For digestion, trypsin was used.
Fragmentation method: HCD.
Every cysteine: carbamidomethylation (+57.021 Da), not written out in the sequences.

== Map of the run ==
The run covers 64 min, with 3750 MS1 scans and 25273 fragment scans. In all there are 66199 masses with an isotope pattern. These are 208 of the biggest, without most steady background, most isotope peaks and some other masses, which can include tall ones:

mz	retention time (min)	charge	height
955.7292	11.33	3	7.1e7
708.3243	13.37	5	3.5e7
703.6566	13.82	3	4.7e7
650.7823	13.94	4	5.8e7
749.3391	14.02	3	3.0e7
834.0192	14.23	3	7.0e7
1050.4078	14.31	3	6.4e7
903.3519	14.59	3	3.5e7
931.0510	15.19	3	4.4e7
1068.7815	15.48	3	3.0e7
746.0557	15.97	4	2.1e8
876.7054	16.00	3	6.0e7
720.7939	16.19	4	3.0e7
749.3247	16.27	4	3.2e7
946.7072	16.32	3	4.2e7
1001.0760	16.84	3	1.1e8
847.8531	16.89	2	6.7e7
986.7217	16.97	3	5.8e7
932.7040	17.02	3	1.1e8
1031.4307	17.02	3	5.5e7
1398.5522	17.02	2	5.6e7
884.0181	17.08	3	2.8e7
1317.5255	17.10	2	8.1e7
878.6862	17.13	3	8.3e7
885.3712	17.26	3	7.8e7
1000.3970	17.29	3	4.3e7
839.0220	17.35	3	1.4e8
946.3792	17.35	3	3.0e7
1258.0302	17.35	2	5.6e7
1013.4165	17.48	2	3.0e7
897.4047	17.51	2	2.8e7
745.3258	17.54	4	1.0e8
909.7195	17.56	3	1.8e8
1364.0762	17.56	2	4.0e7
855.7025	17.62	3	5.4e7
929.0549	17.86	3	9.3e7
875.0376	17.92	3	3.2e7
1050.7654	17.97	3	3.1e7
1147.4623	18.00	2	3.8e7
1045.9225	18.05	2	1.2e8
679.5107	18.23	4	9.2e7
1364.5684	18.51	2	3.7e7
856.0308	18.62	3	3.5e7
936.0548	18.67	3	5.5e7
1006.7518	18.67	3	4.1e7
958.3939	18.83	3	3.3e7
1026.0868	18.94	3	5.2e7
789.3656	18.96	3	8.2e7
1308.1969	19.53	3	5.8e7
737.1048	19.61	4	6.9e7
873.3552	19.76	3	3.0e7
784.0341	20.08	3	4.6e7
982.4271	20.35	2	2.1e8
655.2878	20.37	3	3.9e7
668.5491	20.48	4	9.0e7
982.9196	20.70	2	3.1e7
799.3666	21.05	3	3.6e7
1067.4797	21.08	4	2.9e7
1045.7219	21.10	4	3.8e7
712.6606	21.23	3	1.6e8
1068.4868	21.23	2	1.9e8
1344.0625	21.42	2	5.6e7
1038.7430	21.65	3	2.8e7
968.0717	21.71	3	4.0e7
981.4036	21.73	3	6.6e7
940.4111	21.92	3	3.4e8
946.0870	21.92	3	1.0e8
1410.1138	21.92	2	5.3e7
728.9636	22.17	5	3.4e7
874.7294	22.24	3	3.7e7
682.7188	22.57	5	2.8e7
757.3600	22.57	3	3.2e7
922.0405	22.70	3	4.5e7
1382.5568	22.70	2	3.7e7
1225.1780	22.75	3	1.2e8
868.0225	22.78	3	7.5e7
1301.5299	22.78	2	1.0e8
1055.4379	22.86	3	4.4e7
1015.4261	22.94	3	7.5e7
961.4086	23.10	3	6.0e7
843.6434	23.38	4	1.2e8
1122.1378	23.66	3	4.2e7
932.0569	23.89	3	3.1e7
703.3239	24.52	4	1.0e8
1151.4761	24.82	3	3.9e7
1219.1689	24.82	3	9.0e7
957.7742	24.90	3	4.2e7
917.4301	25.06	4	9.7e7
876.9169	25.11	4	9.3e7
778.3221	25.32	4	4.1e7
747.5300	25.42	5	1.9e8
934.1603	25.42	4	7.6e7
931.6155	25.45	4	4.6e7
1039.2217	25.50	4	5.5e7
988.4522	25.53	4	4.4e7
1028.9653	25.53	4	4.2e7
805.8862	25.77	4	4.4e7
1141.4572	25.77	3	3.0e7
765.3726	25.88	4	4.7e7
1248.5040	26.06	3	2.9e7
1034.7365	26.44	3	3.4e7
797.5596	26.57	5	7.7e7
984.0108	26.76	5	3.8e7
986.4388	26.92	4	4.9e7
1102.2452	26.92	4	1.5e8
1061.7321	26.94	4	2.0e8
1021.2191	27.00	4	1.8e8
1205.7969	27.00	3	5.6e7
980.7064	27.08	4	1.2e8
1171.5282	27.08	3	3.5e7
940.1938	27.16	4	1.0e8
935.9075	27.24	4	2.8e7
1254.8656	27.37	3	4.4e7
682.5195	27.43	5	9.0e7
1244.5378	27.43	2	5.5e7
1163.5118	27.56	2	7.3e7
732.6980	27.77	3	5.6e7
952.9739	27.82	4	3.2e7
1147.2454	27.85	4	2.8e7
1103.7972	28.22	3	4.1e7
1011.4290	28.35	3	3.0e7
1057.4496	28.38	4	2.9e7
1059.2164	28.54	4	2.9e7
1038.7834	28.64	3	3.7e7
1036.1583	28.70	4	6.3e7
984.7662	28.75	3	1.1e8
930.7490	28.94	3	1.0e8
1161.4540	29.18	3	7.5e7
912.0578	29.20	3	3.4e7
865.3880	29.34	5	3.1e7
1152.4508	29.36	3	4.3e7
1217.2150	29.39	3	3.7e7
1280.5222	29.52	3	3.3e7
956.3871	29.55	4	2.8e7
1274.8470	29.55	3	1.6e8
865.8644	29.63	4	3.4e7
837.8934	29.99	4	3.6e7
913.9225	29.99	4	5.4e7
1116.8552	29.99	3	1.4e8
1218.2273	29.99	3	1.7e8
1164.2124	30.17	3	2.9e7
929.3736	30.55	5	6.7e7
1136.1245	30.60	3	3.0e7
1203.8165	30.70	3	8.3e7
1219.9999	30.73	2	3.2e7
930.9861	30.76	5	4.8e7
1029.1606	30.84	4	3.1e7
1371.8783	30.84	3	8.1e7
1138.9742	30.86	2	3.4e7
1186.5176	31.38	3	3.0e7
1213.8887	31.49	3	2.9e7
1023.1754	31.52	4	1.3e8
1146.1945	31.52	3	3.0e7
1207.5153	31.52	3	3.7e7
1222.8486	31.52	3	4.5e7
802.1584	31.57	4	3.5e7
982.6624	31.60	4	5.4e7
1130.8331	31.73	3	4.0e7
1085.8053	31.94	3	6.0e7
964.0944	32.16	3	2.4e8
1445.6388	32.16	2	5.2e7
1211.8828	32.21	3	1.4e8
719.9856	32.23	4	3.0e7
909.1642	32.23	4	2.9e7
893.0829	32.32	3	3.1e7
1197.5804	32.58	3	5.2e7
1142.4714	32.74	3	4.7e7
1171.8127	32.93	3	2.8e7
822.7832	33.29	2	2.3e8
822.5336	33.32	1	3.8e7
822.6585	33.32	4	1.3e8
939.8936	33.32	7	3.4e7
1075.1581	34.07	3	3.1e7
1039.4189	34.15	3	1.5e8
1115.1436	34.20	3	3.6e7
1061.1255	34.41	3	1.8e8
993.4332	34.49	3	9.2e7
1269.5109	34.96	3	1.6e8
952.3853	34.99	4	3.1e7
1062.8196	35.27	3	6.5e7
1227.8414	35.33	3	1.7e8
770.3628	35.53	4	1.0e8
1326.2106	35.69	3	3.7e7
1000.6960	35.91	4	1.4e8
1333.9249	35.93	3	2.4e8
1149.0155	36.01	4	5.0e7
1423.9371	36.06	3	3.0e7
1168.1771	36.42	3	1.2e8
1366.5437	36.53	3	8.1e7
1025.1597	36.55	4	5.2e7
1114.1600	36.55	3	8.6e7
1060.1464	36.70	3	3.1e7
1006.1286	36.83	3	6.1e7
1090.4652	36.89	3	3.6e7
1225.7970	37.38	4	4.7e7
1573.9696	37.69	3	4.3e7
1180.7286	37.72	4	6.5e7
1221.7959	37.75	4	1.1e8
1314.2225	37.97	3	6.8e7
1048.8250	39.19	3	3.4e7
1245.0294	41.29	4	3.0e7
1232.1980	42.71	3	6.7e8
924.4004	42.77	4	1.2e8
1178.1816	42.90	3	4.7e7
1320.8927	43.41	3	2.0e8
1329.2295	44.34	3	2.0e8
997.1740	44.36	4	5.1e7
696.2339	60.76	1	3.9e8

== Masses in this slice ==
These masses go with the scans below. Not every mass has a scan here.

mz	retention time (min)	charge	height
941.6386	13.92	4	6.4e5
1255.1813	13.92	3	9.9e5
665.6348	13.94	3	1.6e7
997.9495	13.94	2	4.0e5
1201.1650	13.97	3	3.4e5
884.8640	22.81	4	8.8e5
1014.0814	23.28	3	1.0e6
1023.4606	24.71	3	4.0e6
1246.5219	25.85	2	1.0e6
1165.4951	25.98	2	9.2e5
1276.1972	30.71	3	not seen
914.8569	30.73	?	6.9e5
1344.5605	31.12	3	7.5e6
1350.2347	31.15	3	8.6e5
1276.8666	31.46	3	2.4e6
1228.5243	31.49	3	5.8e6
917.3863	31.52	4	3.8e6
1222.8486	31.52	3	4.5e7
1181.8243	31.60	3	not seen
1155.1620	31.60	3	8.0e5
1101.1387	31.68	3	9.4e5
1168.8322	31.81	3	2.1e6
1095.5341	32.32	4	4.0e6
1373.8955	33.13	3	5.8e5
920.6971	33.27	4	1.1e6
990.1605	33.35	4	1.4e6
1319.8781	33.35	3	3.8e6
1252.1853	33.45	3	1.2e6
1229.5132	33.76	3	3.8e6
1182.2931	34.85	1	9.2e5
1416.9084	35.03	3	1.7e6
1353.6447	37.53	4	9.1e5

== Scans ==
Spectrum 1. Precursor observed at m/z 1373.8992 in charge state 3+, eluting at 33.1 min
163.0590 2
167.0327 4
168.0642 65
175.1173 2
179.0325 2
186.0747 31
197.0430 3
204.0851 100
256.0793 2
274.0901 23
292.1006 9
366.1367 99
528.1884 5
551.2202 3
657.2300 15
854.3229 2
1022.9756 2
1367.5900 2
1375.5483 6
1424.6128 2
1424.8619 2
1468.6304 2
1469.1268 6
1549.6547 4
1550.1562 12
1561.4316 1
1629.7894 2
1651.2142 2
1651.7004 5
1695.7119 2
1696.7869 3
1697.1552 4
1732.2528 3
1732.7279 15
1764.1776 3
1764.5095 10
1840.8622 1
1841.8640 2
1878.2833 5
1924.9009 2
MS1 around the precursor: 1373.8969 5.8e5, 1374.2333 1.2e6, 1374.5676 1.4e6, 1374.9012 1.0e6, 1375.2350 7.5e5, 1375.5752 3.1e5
Ions assigned: nothing assigned
Proposed sequence: unidentified

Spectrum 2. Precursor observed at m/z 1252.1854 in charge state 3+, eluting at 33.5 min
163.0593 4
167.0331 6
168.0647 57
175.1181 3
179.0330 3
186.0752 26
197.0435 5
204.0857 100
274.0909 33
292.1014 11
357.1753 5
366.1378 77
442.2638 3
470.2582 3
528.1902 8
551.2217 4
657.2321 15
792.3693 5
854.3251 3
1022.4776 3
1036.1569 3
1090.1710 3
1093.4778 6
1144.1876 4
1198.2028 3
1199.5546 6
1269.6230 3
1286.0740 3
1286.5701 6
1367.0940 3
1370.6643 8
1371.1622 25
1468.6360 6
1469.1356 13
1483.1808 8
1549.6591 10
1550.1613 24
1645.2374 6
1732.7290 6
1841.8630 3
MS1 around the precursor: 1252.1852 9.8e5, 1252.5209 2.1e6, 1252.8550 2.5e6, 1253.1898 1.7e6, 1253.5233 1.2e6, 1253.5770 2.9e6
Ions assigned:
oxonium HexNAc-2H2O: 168.06
y1: 175.12
oxonium HexNAc-H2O: 186.08
oxonium HexNAc: 204.09
oxonium NeuAc-H2O: 274.09
oxonium NeuAc: 292.10
oxonium HexHexNAc: 366.14
oxonium Hex2HexNAc: 528.19
y4: 551.22
oxonium HexHexNAcNeuAc: 657.23
y7: 854.33
Y1(2+): 1022.48
Y4(2+): 1286.07
Y4(2+) 13C: 1286.57
Y5(2+): 1367.09
Proposed sequence: YLPVN[Glycan:HexNAc4Hex5NeuAc1]SSLLTSDCSER (confidence 90%)

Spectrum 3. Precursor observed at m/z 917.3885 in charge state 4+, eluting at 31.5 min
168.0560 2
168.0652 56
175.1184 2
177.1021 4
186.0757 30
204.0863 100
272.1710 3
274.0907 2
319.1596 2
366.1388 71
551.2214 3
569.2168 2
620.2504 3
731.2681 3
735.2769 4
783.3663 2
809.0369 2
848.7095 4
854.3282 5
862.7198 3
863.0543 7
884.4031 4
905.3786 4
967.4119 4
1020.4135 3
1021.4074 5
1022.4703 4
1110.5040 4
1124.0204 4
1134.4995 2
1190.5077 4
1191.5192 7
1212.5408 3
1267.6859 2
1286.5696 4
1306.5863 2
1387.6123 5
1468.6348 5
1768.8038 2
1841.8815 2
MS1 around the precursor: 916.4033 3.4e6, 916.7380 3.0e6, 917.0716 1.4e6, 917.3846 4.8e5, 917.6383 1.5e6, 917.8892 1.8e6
Ions assigned:
oxonium HexNAc-2H2O: 168.07
y1: 175.12
oxonium HexNAc-H2O: 186.08
oxonium HexNAc: 204.09
oxonium HexHexNAc: 366.14
y4: 551.22
y6-18: 735.28
y7: 854.33
y8: 967.41
Y1(2+): 1022.47
Y2(2+): 1124.02
Proposed sequence: YLPVN[Glycan:HexNAc5Hex5]SSLLTSDCSER (confidence 90%)

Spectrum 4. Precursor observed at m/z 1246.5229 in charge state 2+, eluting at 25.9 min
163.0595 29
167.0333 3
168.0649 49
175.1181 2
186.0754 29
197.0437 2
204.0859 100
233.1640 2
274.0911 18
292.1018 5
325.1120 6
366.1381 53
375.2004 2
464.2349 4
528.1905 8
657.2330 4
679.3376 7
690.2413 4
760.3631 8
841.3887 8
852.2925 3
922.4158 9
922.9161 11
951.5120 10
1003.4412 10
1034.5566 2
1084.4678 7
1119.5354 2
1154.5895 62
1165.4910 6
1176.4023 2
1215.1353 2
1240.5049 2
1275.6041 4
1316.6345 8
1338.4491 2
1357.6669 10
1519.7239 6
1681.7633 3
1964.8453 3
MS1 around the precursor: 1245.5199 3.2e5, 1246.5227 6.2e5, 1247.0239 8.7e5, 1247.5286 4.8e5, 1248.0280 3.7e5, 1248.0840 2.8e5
Ions assigned:
oxonium HexNAc-2H2O: 168.06
oxonium HexNAc-H2O: 186.08
oxonium HexNAc: 204.09
a2: 233.16
oxonium HexHexNAc: 366.14
b3: 375.20
y4: 464.23
oxonium Hex2HexNAc: 528.19
Y2(2+): 679.34
Y3(2+): 760.36
Y4(2+): 841.39
Y5(2+): 922.42
Y5(2+) 13C: 922.92
Y0: 951.51
Y1: 1154.59
Y2: 1357.67
Y3: 1519.72
Y4: 1681.76
Proposed sequence: FLNLTSEK plus an N-glycan near 1541 Da; its composition is open (confidence 90%)

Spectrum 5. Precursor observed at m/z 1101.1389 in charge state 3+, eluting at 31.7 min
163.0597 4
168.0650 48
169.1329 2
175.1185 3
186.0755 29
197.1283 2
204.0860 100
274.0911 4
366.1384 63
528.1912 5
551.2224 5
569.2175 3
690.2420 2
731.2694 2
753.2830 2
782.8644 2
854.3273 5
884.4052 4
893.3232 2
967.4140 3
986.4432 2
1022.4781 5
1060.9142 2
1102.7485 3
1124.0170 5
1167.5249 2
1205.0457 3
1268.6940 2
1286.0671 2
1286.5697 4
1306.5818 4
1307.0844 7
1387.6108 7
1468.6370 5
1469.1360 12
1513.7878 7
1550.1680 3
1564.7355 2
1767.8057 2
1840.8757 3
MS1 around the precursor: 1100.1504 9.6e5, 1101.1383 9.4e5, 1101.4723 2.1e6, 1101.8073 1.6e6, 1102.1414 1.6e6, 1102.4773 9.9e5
Ions assigned:
oxonium HexNAc-2H2O: 168.07
internal PV-28: 169.13
y1: 175.12
oxonium HexNAc-H2O: 186.08
internal PV: 197.13
oxonium HexNAc: 204.09
oxonium HexHexNAc: 366.14
oxonium Hex2HexNAc: 528.19
y4: 551.22
y6: 753.28
y14(2+): 782.86
y7: 854.33
y8: 967.41
Y1(2+): 1022.48
Y2(2+): 1124.02
y10: 1167.52
Y3(2+): 1205.05
Y4(2+): 1286.07
Y4(2+) 13C: 1286.57
y14: 1564.74
Y0: 1840.88
Proposed sequence: YLPVNSSLLTSDCSER, glycosylated (about 1461 Da of glycan, composition uncertain) (confidence 90%)

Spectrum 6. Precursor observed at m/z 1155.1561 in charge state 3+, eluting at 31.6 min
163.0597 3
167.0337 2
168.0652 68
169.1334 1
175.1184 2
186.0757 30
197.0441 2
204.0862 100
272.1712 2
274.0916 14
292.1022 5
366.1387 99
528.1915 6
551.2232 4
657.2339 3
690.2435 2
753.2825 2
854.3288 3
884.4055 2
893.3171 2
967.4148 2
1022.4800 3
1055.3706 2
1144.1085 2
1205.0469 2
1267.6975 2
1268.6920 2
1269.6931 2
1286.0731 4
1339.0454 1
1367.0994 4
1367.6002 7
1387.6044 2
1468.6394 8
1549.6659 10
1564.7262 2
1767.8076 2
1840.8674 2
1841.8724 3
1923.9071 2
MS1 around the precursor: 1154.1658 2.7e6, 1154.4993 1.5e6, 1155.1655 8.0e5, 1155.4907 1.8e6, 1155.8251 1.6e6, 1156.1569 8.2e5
Ions assigned:
oxonium HexNAc-2H2O: 168.07
y1: 175.12
oxonium HexNAc-H2O: 186.08
oxonium HexNAc: 204.09
oxonium HexHexNAc: 366.14
oxonium Hex2HexNAc: 528.19
y4: 551.22
y6: 753.28
y7: 854.33
y8: 967.41
Y1(2+): 1022.48
Y3(2+): 1205.05
Y4(2+): 1286.07
Y5(2+): 1367.10
Y5(2+) 13C: 1367.60
y14: 1564.73
Y0: 1840.87
Y0 13C: 1841.87
Proposed sequence: YLPVNSSLLTSDCSER, glycosylated (about 1623 Da of glycan, composition uncertain) (confidence 90%)

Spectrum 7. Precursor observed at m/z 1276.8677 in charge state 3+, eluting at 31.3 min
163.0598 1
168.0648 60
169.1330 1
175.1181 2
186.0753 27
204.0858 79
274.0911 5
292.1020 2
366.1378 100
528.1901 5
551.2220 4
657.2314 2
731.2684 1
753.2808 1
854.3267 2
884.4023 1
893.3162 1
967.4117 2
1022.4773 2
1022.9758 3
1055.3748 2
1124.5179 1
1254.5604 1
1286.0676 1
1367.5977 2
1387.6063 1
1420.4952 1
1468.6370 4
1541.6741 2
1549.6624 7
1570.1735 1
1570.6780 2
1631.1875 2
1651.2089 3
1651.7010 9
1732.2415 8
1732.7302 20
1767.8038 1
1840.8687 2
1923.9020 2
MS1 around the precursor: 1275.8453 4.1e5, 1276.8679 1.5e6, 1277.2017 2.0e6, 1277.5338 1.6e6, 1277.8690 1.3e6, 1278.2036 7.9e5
Ions assigned:
oxonium HexNAc-2H2O: 168.06
y1: 175.12
oxonium HexNAc-H2O: 186.08
oxonium HexNAc: 204.09
oxonium HexHexNAc: 366.14
oxonium Hex2HexNAc: 528.19
y4: 551.22
y6: 753.28
y7: 854.33
y8: 967.41
Y1(2+): 1022.48
Y1(2+) 13C: 1022.98
y11: 1254.56
Y4(2+): 1286.07
Y0: 1840.87
Proposed sequence: YLPVNSSLLTSDCSER carrying about 1988 Da of N-glycan of unsettled composition (confidence 90%)

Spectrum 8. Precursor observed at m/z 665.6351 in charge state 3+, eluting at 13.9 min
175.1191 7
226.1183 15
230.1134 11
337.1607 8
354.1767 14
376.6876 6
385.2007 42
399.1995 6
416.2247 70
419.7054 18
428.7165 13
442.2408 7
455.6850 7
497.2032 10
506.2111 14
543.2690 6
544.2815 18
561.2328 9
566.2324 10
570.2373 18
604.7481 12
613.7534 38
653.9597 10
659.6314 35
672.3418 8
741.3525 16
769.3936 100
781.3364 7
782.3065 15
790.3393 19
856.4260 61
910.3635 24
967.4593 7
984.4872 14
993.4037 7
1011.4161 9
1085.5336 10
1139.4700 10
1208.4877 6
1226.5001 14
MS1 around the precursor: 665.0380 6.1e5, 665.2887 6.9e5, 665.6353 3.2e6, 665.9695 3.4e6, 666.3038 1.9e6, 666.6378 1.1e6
Ions assigned:
y1: 175.12
internal PQ: 226.12
internal QT: 230.11
b3: 337.16
internal PQQ: 354.18
y7-17(2+): 376.69
y7(2+): 385.20
y4-17: 399.20
y4: 416.22
y8(2+): 428.72
b8(2+): 455.69
b9-18(2+): 497.20
b9(2+): 506.21
y10(2+): 543.27
y5: 544.28
b10-18(2+): 561.23
b5: 566.23
b10(2+): 570.24
b11-18(2+): 604.75
b11(2+): 613.75
p-18(3+): 659.63
y6: 672.34
y7: 769.39
b14-18(2+): 781.34
b7: 782.31
b14(2+): 790.34
y8: 856.43
b8: 910.36
y9-17: 967.46
y9: 984.49
b9-18: 993.40
b9: 1011.42
y10: 1085.53
b10: 1139.47
b11-18: 1208.49
b11: 1226.50
Proposed sequence: AQHNDSEQTQSPQQPGSR (confidence 99%)

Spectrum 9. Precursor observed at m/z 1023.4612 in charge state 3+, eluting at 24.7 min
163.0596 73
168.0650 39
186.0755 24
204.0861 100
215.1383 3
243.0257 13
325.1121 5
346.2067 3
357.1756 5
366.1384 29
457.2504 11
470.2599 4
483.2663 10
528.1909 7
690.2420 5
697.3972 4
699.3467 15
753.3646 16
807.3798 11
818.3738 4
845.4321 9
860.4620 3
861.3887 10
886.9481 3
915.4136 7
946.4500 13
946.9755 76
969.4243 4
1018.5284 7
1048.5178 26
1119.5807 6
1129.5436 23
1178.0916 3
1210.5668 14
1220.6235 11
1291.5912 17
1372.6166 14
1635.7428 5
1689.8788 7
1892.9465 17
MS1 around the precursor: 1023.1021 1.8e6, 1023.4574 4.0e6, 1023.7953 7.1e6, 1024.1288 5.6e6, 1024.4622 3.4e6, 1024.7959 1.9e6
Ions assigned:
oxonium HexNAc-2H2O: 168.07
oxonium HexNAc-H2O: 186.08
oxonium HexNAc: 204.09
a2: 215.14
y3: 346.21
b3: 357.18
oxonium HexHexNAc: 366.14
b4: 470.26
y4: 483.27
oxonium Hex2HexNAc: 528.19
y6: 697.40
Y3(3+): 753.36
Y4(3+): 807.38
y7: 860.46
Y1(2+): 946.98
y9: 1018.53
Y2(2+): 1048.52
y10: 1119.58
Y3(2+): 1129.54
Y4(2+): 1210.57
y11: 1220.62
Y5(2+): 1291.59
Y0: 1689.88
Y1: 1892.95
Proposed sequence: LEN[Glycan:HexNAc2Hex6]ITTGTYTIHAQK (confidence 90%)

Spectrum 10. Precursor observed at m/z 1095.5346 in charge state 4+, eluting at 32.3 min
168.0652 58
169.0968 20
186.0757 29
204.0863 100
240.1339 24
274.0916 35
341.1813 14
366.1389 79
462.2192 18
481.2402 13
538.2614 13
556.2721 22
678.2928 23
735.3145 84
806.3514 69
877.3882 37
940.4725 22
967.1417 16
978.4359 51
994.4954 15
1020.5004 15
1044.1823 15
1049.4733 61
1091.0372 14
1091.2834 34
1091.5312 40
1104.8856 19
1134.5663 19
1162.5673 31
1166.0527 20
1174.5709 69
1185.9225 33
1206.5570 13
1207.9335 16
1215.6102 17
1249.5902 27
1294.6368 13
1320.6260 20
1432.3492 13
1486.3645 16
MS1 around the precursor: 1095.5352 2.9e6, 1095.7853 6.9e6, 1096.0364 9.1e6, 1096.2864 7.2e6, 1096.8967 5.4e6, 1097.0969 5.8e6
Ions assigned: nothing assigned
Proposed sequence: no peptide assigned

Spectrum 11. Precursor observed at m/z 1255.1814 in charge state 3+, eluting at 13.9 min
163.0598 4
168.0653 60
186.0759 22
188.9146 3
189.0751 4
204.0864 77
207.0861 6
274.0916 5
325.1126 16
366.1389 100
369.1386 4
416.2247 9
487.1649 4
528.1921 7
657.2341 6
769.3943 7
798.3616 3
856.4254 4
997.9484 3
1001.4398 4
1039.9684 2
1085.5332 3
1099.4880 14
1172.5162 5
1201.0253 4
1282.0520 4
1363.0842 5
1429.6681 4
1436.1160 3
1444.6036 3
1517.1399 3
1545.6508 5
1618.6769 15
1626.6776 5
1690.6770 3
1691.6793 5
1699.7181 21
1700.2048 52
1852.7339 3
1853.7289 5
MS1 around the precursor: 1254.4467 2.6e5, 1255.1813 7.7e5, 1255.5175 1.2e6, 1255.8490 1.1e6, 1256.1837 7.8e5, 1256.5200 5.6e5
Ions assigned:
oxonium HexNAc-2H2O: 168.07
oxonium HexNAc-H2O: 186.08
oxonium HexNAc: 204.09
oxonium HexHexNAc: 366.14
y4: 416.22
oxonium Hex2HexNAc: 528.19
y7: 769.39
y8: 856.43
Y0(2+): 997.95
y10: 1085.53
Y1(2+): 1099.49
Y1+Fuc(2+): 1172.52
Y2(2+): 1201.03
Y3(2+): 1282.05
Y4(2+): 1363.08
y13: 1429.67
Proposed sequence: AQHNDSEQTQSPQQPGSR, glycosylated (about 1769 Da of glycan, composition uncertain) (confidence 90%)

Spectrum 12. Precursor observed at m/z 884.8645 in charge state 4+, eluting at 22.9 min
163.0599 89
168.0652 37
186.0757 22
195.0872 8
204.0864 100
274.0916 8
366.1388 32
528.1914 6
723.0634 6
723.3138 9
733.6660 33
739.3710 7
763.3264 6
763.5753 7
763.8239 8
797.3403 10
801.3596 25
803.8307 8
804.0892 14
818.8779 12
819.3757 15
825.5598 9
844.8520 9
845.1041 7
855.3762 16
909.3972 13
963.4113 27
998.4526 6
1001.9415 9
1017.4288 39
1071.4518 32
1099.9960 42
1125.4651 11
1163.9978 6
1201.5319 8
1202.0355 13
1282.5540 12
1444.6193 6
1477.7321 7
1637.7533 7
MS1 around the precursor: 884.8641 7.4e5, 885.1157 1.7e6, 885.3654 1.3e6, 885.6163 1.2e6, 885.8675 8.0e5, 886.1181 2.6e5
Ions assigned: nothing assigned
Proposed sequence: none found

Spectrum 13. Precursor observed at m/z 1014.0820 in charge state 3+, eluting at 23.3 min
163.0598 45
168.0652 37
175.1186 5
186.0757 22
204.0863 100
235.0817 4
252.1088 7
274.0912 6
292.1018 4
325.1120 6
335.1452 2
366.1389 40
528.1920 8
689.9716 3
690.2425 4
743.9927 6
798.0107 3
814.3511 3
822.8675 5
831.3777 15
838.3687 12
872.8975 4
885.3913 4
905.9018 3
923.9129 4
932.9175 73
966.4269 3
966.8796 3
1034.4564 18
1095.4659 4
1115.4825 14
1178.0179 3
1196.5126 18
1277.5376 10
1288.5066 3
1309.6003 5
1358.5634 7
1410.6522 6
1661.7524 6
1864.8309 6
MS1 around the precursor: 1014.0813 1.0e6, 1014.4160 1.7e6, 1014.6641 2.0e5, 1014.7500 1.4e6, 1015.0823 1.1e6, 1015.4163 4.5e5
Ions assigned:
oxonium HexNAc-2H2O: 168.07
y1: 175.12
oxonium HexNAc-H2O: 186.08
oxonium HexNAc: 204.09
b2-17: 235.08
b2: 252.11
b3-18: 335.15
oxonium HexHexNAc: 366.14
oxonium Hex2HexNAc: 528.19
Y2(3+): 689.97
Y3(3+): 743.99
Y4(3+): 798.01
Y0(2+): 831.38
y6: 838.37
Y1(2+): 932.92
y7: 966.43
y8: 1095.47
Y3(2+): 1115.48
y9: 1196.51
Y5(2+): 1277.54
y10: 1309.60
y11: 1410.65
Y0: 1661.75
Y1: 1864.83
Proposed sequence: NHTITEQPMCFQR, glycosylated (about 1378 Da of glycan, composition uncertain) (confidence 90%)

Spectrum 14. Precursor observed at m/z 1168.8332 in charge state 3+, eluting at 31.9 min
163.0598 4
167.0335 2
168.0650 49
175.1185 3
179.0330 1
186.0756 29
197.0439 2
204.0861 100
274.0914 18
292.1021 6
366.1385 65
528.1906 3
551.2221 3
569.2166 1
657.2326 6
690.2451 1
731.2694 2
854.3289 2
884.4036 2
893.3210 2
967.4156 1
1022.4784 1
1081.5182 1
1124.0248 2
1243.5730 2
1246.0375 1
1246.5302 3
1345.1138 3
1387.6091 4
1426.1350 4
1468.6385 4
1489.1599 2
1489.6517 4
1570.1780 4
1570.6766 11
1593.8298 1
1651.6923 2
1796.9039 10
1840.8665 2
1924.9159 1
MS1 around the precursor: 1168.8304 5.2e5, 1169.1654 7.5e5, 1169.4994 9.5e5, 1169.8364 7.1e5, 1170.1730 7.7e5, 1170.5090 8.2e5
Ions assigned:
oxonium HexNAc-2H2O: 168.07
y1: 175.12
oxonium HexNAc-H2O: 186.08
oxonium HexNAc: 204.09
oxonium HexHexNAc: 366.14
oxonium Hex2HexNAc: 528.19
y4: 551.22
y7: 854.33
y8: 967.42
Y1(2+): 1022.48
Y2(2+): 1124.02
Y0: 1840.87
Proposed sequence: YLPVNSSLLTSDCSER plus an N-glycan near 1664 Da; its composition is open (confidence 90%)

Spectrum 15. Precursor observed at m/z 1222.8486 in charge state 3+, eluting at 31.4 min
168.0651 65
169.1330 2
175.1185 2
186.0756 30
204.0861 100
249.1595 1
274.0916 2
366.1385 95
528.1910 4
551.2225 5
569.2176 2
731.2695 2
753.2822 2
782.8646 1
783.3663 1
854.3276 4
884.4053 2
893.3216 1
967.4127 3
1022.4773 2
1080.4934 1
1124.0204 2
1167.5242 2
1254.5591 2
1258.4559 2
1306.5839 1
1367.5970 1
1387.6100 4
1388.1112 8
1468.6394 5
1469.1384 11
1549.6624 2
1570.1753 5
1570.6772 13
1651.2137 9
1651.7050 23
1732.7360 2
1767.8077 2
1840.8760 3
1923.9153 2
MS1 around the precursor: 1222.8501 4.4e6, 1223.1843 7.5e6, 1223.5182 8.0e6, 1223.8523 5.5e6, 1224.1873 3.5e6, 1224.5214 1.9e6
Ions assigned:
oxonium HexNAc-2H2O: 168.07
y1: 175.12
oxonium HexNAc-H2O: 186.08
oxonium HexNAc: 204.09
a2: 249.16
oxonium HexHexNAc: 366.14
oxonium Hex2HexNAc: 528.19
y4: 551.22
y6: 753.28
y14(2+): 782.86
y14(2+) 13C: 783.37
y7: 854.33
y8: 967.41
Y1(2+): 1022.48
y9: 1080.49
Y2(2+): 1124.02
y10: 1167.52
y11: 1254.56
Y0: 1840.88
Proposed sequence: YLPVN[Glycan:HexNAc5Hex5]SSLLTSDCSER (confidence 90%)

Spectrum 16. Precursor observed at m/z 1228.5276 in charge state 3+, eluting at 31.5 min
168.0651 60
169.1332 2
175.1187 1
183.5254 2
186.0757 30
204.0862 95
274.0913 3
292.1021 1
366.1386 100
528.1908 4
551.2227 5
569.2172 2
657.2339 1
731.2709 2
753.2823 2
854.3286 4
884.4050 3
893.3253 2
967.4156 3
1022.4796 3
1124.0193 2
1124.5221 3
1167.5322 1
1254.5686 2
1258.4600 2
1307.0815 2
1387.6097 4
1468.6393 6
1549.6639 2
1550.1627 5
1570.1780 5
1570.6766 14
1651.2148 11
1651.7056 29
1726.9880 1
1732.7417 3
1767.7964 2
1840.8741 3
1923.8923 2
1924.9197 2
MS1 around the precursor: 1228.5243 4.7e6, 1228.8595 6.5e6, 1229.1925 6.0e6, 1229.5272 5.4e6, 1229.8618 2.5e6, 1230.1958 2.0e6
Ions assigned:
oxonium HexNAc-2H2O: 168.07
y1: 175.12
oxonium HexNAc-H2O: 186.08
oxonium HexNAc: 204.09
oxonium NeuAc-H2O: 274.09
oxonium NeuAc: 292.10
oxonium HexHexNAc: 366.14
oxonium Hex2HexNAc: 528.19
y4: 551.22
oxonium HexHexNAcNeuAc: 657.23
y6: 753.28
y7: 854.33
y8: 967.42
Y1(2+): 1022.48
Y2(2+): 1124.02
Y2(2+) 13C: 1124.52
y10: 1167.53
y11: 1254.57
Y0: 1840.87
Proposed sequence: YLPVNSSLLTSDCSER, glycosylated (about 1841 Da of glycan, composition uncertain), taking the precursor as the M+2 isotope peak (confidence 90%)

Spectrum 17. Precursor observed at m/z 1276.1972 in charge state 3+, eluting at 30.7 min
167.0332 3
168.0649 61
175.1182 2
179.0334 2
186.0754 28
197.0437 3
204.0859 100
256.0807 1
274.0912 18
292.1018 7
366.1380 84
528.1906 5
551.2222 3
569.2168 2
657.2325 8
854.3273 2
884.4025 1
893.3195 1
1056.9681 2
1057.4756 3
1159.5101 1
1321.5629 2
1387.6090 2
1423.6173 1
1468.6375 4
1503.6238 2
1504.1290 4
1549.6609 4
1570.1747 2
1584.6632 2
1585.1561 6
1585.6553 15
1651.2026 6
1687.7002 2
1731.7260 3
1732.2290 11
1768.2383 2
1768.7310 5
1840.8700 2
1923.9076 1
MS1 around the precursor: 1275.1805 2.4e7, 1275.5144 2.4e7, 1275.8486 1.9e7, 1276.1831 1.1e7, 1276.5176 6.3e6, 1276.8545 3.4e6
Ions assigned: nothing assigned
Proposed sequence: no confident match

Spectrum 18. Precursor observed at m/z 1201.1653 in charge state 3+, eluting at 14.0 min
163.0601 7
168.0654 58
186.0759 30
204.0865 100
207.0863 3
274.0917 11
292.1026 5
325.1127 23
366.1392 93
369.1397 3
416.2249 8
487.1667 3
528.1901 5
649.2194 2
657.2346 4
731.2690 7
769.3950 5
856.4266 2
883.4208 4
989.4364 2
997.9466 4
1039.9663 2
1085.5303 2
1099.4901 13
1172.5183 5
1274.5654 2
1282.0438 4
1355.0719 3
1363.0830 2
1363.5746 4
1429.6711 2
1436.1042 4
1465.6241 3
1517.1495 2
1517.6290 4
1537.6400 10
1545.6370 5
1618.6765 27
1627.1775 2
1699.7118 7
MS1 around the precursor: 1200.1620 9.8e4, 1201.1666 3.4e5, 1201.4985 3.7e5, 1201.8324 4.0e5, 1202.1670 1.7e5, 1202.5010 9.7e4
Ions assigned:
oxonium HexNAc-2H2O: 168.07
oxonium HexNAc-H2O: 186.08
oxonium HexNAc: 204.09
oxonium HexHexNAc: 366.14
y4: 416.22
oxonium Hex2HexNAc: 528.19
y7: 769.40
y8: 856.43
Y0(2+): 997.95
y10: 1085.53
Y1(2+): 1099.49
Y1+Fuc(2+): 1172.52
Y3(2+): 1282.04
Y4(2+): 1363.08
Y4(2+) 13C: 1363.57
y13: 1429.67
Proposed sequence: AQHNDSEQTQSPQQPGSR, glycosylated (about 1607 Da of glycan, composition uncertain) (confidence 90%)

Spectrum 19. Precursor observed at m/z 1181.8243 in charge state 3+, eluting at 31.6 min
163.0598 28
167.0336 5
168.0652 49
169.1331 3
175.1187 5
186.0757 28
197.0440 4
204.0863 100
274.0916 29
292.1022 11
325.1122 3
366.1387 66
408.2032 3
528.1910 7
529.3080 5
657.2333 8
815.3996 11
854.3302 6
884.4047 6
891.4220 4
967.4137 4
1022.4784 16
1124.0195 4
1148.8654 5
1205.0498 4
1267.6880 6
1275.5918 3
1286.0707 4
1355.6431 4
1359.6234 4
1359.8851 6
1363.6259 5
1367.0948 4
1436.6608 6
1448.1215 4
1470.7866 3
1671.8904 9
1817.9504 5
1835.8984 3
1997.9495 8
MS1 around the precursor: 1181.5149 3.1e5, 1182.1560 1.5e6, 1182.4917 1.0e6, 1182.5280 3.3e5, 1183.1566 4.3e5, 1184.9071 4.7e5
Ions assigned:
oxonium HexNAc-2H2O: 168.07
y1: 175.12
oxonium HexNAc-H2O: 186.08
oxonium HexNAc: 204.09
y5-17(2+): 325.11
oxonium HexHexNAc: 366.14
oxonium Hex2HexNAc: 528.19
y7: 854.33
y8: 967.41
Y1(2+): 1022.48
Y2(2+): 1124.02
Y3(2+): 1205.05
Y4(2+): 1286.07
Y5(2+): 1367.09
Proposed sequence: YLPVNSSLLTSDCSER carrying about 1703 Da of N-glycan of unsettled composition (confidence 90%)

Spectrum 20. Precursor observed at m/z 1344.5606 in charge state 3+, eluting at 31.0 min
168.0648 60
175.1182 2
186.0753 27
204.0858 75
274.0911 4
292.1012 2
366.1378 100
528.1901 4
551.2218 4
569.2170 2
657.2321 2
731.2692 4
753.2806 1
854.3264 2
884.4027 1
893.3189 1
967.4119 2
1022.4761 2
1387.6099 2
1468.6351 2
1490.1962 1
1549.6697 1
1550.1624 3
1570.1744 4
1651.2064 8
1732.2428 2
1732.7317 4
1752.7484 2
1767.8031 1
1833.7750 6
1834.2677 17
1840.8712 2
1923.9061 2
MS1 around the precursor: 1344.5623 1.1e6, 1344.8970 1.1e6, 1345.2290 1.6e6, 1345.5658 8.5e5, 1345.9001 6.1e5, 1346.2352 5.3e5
Ions assigned:
oxonium HexNAc-2H2O: 168.06
y1: 175.12
oxonium HexNAc-H2O: 186.08
oxonium HexNAc: 204.09
oxonium HexHexNAc: 366.14
oxonium Hex2HexNAc: 528.19
y4: 551.22
y6: 753.28
y7: 854.33
y8: 967.41
Y1(2+): 1022.48
Y0: 1840.87
Proposed sequence: YLPVNSSLLTSDCSER, glycosylated (about 2191 Da of glycan, composition uncertain) (confidence 90%)

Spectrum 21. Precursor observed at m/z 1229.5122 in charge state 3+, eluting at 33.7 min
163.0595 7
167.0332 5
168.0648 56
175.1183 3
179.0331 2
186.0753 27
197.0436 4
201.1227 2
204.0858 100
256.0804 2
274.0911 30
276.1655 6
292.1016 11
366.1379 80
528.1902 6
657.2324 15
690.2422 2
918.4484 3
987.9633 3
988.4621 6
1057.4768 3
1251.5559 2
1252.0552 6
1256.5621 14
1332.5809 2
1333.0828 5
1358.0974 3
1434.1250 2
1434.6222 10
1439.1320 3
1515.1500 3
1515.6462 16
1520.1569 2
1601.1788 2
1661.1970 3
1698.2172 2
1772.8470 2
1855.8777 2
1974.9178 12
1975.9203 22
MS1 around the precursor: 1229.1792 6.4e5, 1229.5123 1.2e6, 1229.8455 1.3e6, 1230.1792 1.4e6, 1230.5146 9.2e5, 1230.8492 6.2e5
Ions assigned:
oxonium HexNAc-2H2O: 168.06
y1: 175.12
oxonium HexNAc-H2O: 186.08
oxonium HexNAc: 204.09
oxonium NeuAc-H2O: 274.09
y2: 276.17
oxonium NeuAc: 292.10
oxonium HexHexNAc: 366.14
oxonium Hex2HexNAc: 528.19
oxonium HexHexNAcNeuAc: 657.23
Y1(2+): 987.96
Y1(2+) 13C: 988.46
b9: 1057.48
Y4(2+): 1251.56
Y4(2+) 13C: 1252.06
Y5(2+): 1332.58
Y5(2+) 13C: 1333.08
Y1: 1974.92
Y1 13C: 1975.92
Proposed sequence: VCQDCPLLAPLN[Glycan:HexNAc4Hex5NeuAc1]DTR selected as M+1 (confidence 90%)

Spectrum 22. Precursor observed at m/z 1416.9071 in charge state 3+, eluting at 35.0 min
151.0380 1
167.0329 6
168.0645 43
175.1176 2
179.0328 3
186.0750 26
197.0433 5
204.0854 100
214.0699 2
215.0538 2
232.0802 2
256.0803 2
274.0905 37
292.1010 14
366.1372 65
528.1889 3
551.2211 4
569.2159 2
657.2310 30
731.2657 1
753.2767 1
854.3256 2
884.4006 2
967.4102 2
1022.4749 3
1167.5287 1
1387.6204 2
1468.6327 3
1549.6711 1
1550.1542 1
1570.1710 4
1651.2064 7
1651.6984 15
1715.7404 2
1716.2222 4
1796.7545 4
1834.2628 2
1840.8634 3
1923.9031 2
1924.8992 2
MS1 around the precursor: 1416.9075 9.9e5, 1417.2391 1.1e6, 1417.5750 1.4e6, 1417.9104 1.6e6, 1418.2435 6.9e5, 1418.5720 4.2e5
Ions assigned:
oxonium HexNAc-2H2O: 168.06
y1: 175.12
oxonium HexNAc-H2O: 186.08
oxonium HexNAc: 204.09
oxonium NeuAc-H2O: 274.09
oxonium NeuAc: 292.10
oxonium HexHexNAc: 366.14
oxonium Hex2HexNAc: 528.19
y4: 551.22
oxonium HexHexNAcNeuAc: 657.23
y6: 753.28
y7: 854.33
y8: 967.41
Y1(2+): 1022.47
y10: 1167.53
Y0: 1840.86
Proposed sequence: YLPVN[Glycan:HexNAc5Hex5NeuAc2]SSLLTSDCSER (confidence 90%)

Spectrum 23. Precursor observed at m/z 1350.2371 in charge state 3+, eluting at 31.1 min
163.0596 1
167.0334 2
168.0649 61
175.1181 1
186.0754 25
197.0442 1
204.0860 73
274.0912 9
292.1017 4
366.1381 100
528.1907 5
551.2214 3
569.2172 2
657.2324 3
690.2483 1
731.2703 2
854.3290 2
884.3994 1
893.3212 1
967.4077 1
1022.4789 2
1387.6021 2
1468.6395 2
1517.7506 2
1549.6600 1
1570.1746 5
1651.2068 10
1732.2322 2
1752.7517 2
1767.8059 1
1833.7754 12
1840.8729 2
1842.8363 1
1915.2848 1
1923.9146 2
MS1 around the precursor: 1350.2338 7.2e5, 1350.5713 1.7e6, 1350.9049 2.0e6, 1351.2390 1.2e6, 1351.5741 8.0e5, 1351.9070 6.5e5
Ions assigned:
oxonium HexNAc-2H2O: 168.06
y1: 175.12
oxonium HexNAc-H2O: 186.08
oxonium HexNAc: 204.09
oxonium NeuAc-H2O: 274.09
oxonium NeuAc: 292.10
oxonium HexHexNAc: 366.14
oxonium Hex2HexNAc: 528.19
y4: 551.22
oxonium HexHexNAcNeuAc: 657.23
y7: 854.33
y8: 967.41
Y1(2+): 1022.48
Y0: 1840.87
Proposed sequence: YLPVNSSLLTSDCSER, glycosylated (about 2206 Da of glycan, composition uncertain), taking the precursor as the M+2 isotope peak (confidence 90%)

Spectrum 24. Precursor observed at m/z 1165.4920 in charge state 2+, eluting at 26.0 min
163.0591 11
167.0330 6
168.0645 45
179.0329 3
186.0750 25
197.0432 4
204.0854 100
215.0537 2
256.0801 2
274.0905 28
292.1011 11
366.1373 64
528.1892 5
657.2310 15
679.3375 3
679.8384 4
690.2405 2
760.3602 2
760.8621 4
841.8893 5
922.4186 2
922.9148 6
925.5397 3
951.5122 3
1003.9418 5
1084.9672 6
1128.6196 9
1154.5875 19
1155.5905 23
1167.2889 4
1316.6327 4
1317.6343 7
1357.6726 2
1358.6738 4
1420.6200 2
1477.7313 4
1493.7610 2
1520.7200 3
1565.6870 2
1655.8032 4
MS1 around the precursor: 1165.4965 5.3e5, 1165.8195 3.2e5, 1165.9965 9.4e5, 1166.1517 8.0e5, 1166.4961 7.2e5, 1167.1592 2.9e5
Ions assigned: nothing assigned
Proposed sequence: unidentified

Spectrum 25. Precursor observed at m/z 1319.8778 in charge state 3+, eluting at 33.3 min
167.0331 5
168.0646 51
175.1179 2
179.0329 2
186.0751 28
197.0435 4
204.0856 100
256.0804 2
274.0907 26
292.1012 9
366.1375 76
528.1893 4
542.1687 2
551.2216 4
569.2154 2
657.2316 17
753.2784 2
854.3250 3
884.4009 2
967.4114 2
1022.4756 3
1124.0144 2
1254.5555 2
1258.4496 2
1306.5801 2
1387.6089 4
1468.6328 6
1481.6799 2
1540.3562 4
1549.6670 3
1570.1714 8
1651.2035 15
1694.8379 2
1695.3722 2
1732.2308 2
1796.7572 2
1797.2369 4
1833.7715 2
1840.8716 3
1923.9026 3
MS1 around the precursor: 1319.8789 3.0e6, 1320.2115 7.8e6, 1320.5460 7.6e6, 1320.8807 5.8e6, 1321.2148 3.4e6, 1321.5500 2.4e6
Ions assigned:
oxonium HexNAc-2H2O: 168.06
y1: 175.12
oxonium HexNAc-H2O: 186.08
oxonium HexNAc: 204.09
oxonium NeuAc-H2O: 274.09
oxonium NeuAc: 292.10
oxonium HexHexNAc: 366.14
oxonium Hex2HexNAc: 528.19
y4: 551.22
oxonium HexHexNAcNeuAc: 657.23
y6: 753.28
y7: 854.33
y8: 967.41
Y1(2+): 1022.48
Y2(2+): 1124.01
y11: 1254.56
Y0: 1840.87
Proposed sequence: YLPVN[Glycan:HexNAc5Hex5NeuAc1]SSLLTSDCSER (confidence 90%)

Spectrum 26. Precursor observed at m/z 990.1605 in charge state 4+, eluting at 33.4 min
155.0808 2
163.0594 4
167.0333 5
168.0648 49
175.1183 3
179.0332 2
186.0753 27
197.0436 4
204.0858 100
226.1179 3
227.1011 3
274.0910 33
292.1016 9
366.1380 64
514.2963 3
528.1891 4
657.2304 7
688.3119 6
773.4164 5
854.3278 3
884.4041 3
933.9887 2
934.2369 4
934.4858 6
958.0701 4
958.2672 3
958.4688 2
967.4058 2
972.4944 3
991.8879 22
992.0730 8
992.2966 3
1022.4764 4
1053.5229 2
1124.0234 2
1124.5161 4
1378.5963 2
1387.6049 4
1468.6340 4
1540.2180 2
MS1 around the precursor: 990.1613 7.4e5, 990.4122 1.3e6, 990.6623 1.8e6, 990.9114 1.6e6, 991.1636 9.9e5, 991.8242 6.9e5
Ions assigned:
oxonium HexNAc-2H2O: 168.06
y1: 175.12
oxonium HexNAc-H2O: 186.08
oxonium HexNAc: 204.09
oxonium NeuAc-H2O: 274.09
oxonium NeuAc: 292.10
oxonium HexHexNAc: 366.14
oxonium Hex2HexNAc: 528.19
oxonium HexHexNAcNeuAc: 657.23
y7: 854.33
y8: 967.41
Y1(2+): 1022.48
Y2(2+): 1124.02
Y2(2+) 13C: 1124.52
Proposed sequence: YLPVN[Glycan:HexNAc5Hex5NeuAc1]SSLLTSDCSER (confidence 90%)

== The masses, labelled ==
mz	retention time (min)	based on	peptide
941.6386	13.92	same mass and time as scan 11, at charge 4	AQHNDSEQTQSPQQPGSR with an N-glycan of about 1769 Da, composition not settled
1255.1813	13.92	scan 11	AQHNDSEQTQSPQQPGSR plus an N-glycan near 1769 Da; its composition is open
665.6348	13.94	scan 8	AQHNDSEQTQSPQQPGSR
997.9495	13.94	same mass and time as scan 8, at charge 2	AQHNDSEQTQSPQQPGSR
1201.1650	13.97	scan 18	AQHNDSEQTQSPQQPGSR with an N-glycan of about 1607 Da, composition not settled
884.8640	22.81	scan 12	unlabelled
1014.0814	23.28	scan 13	NHTITEQPMCFQR carrying about 1378 Da of N-glycan of unsettled composition
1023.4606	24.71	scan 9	LEN[Glycan:HexNAc2Hex6]ITTGTYTIHAQK
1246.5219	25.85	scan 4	FLNLTSEK, glycosylated (about 1541 Da of glycan, composition uncertain)
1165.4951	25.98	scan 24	unlabelled
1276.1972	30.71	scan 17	unlabelled
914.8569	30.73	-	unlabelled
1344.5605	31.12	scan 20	YLPVNSSLLTSDCSER carrying about 2191 Da of N-glycan of unsettled composition
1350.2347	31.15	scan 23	YLPVNSSLLTSDCSER plus an N-glycan near 2206 Da; its composition is open, taking the precursor as the M+2 isotope peak
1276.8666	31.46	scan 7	YLPVNSSLLTSDCSER carrying about 1988 Da of N-glycan of unsettled composition
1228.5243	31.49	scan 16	YLPVNSSLLTSDCSER plus an N-glycan near 1841 Da; its composition is open, taking the precursor as the M+2 isotope peak
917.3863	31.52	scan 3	YLPVN[Glycan:HexNAc5Hex5]SSLLTSDCSER
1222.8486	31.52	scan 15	YLPVN[Glycan:HexNAc5Hex5]SSLLTSDCSER
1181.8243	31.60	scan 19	YLPVNSSLLTSDCSER, glycosylated (about 1703 Da of glycan, composition uncertain)
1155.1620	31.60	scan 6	YLPVNSSLLTSDCSER, glycosylated (about 1623 Da of glycan, composition uncertain)
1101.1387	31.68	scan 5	YLPVNSSLLTSDCSER carrying about 1461 Da of N-glycan of unsettled composition
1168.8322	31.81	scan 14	YLPVNSSLLTSDCSER with an N-glycan of about 1664 Da, composition not settled
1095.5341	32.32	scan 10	unlabelled
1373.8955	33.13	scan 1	unlabelled
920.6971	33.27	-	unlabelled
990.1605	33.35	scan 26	YLPVN[Glycan:HexNAc5Hex5NeuAc1]SSLLTSDCSER
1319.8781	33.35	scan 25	YLPVN[Glycan:HexNAc5Hex5NeuAc1]SSLLTSDCSER
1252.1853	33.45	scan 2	YLPVN[Glycan:HexNAc4Hex5NeuAc1]SSLLTSDCSER
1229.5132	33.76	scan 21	VCQDCPLLAPLN[Glycan:HexNAc4Hex5NeuAc1]DTR selected as M+1
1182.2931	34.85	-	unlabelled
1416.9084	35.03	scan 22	YLPVN[Glycan:HexNAc5Hex5NeuAc2]SSLLTSDCSER
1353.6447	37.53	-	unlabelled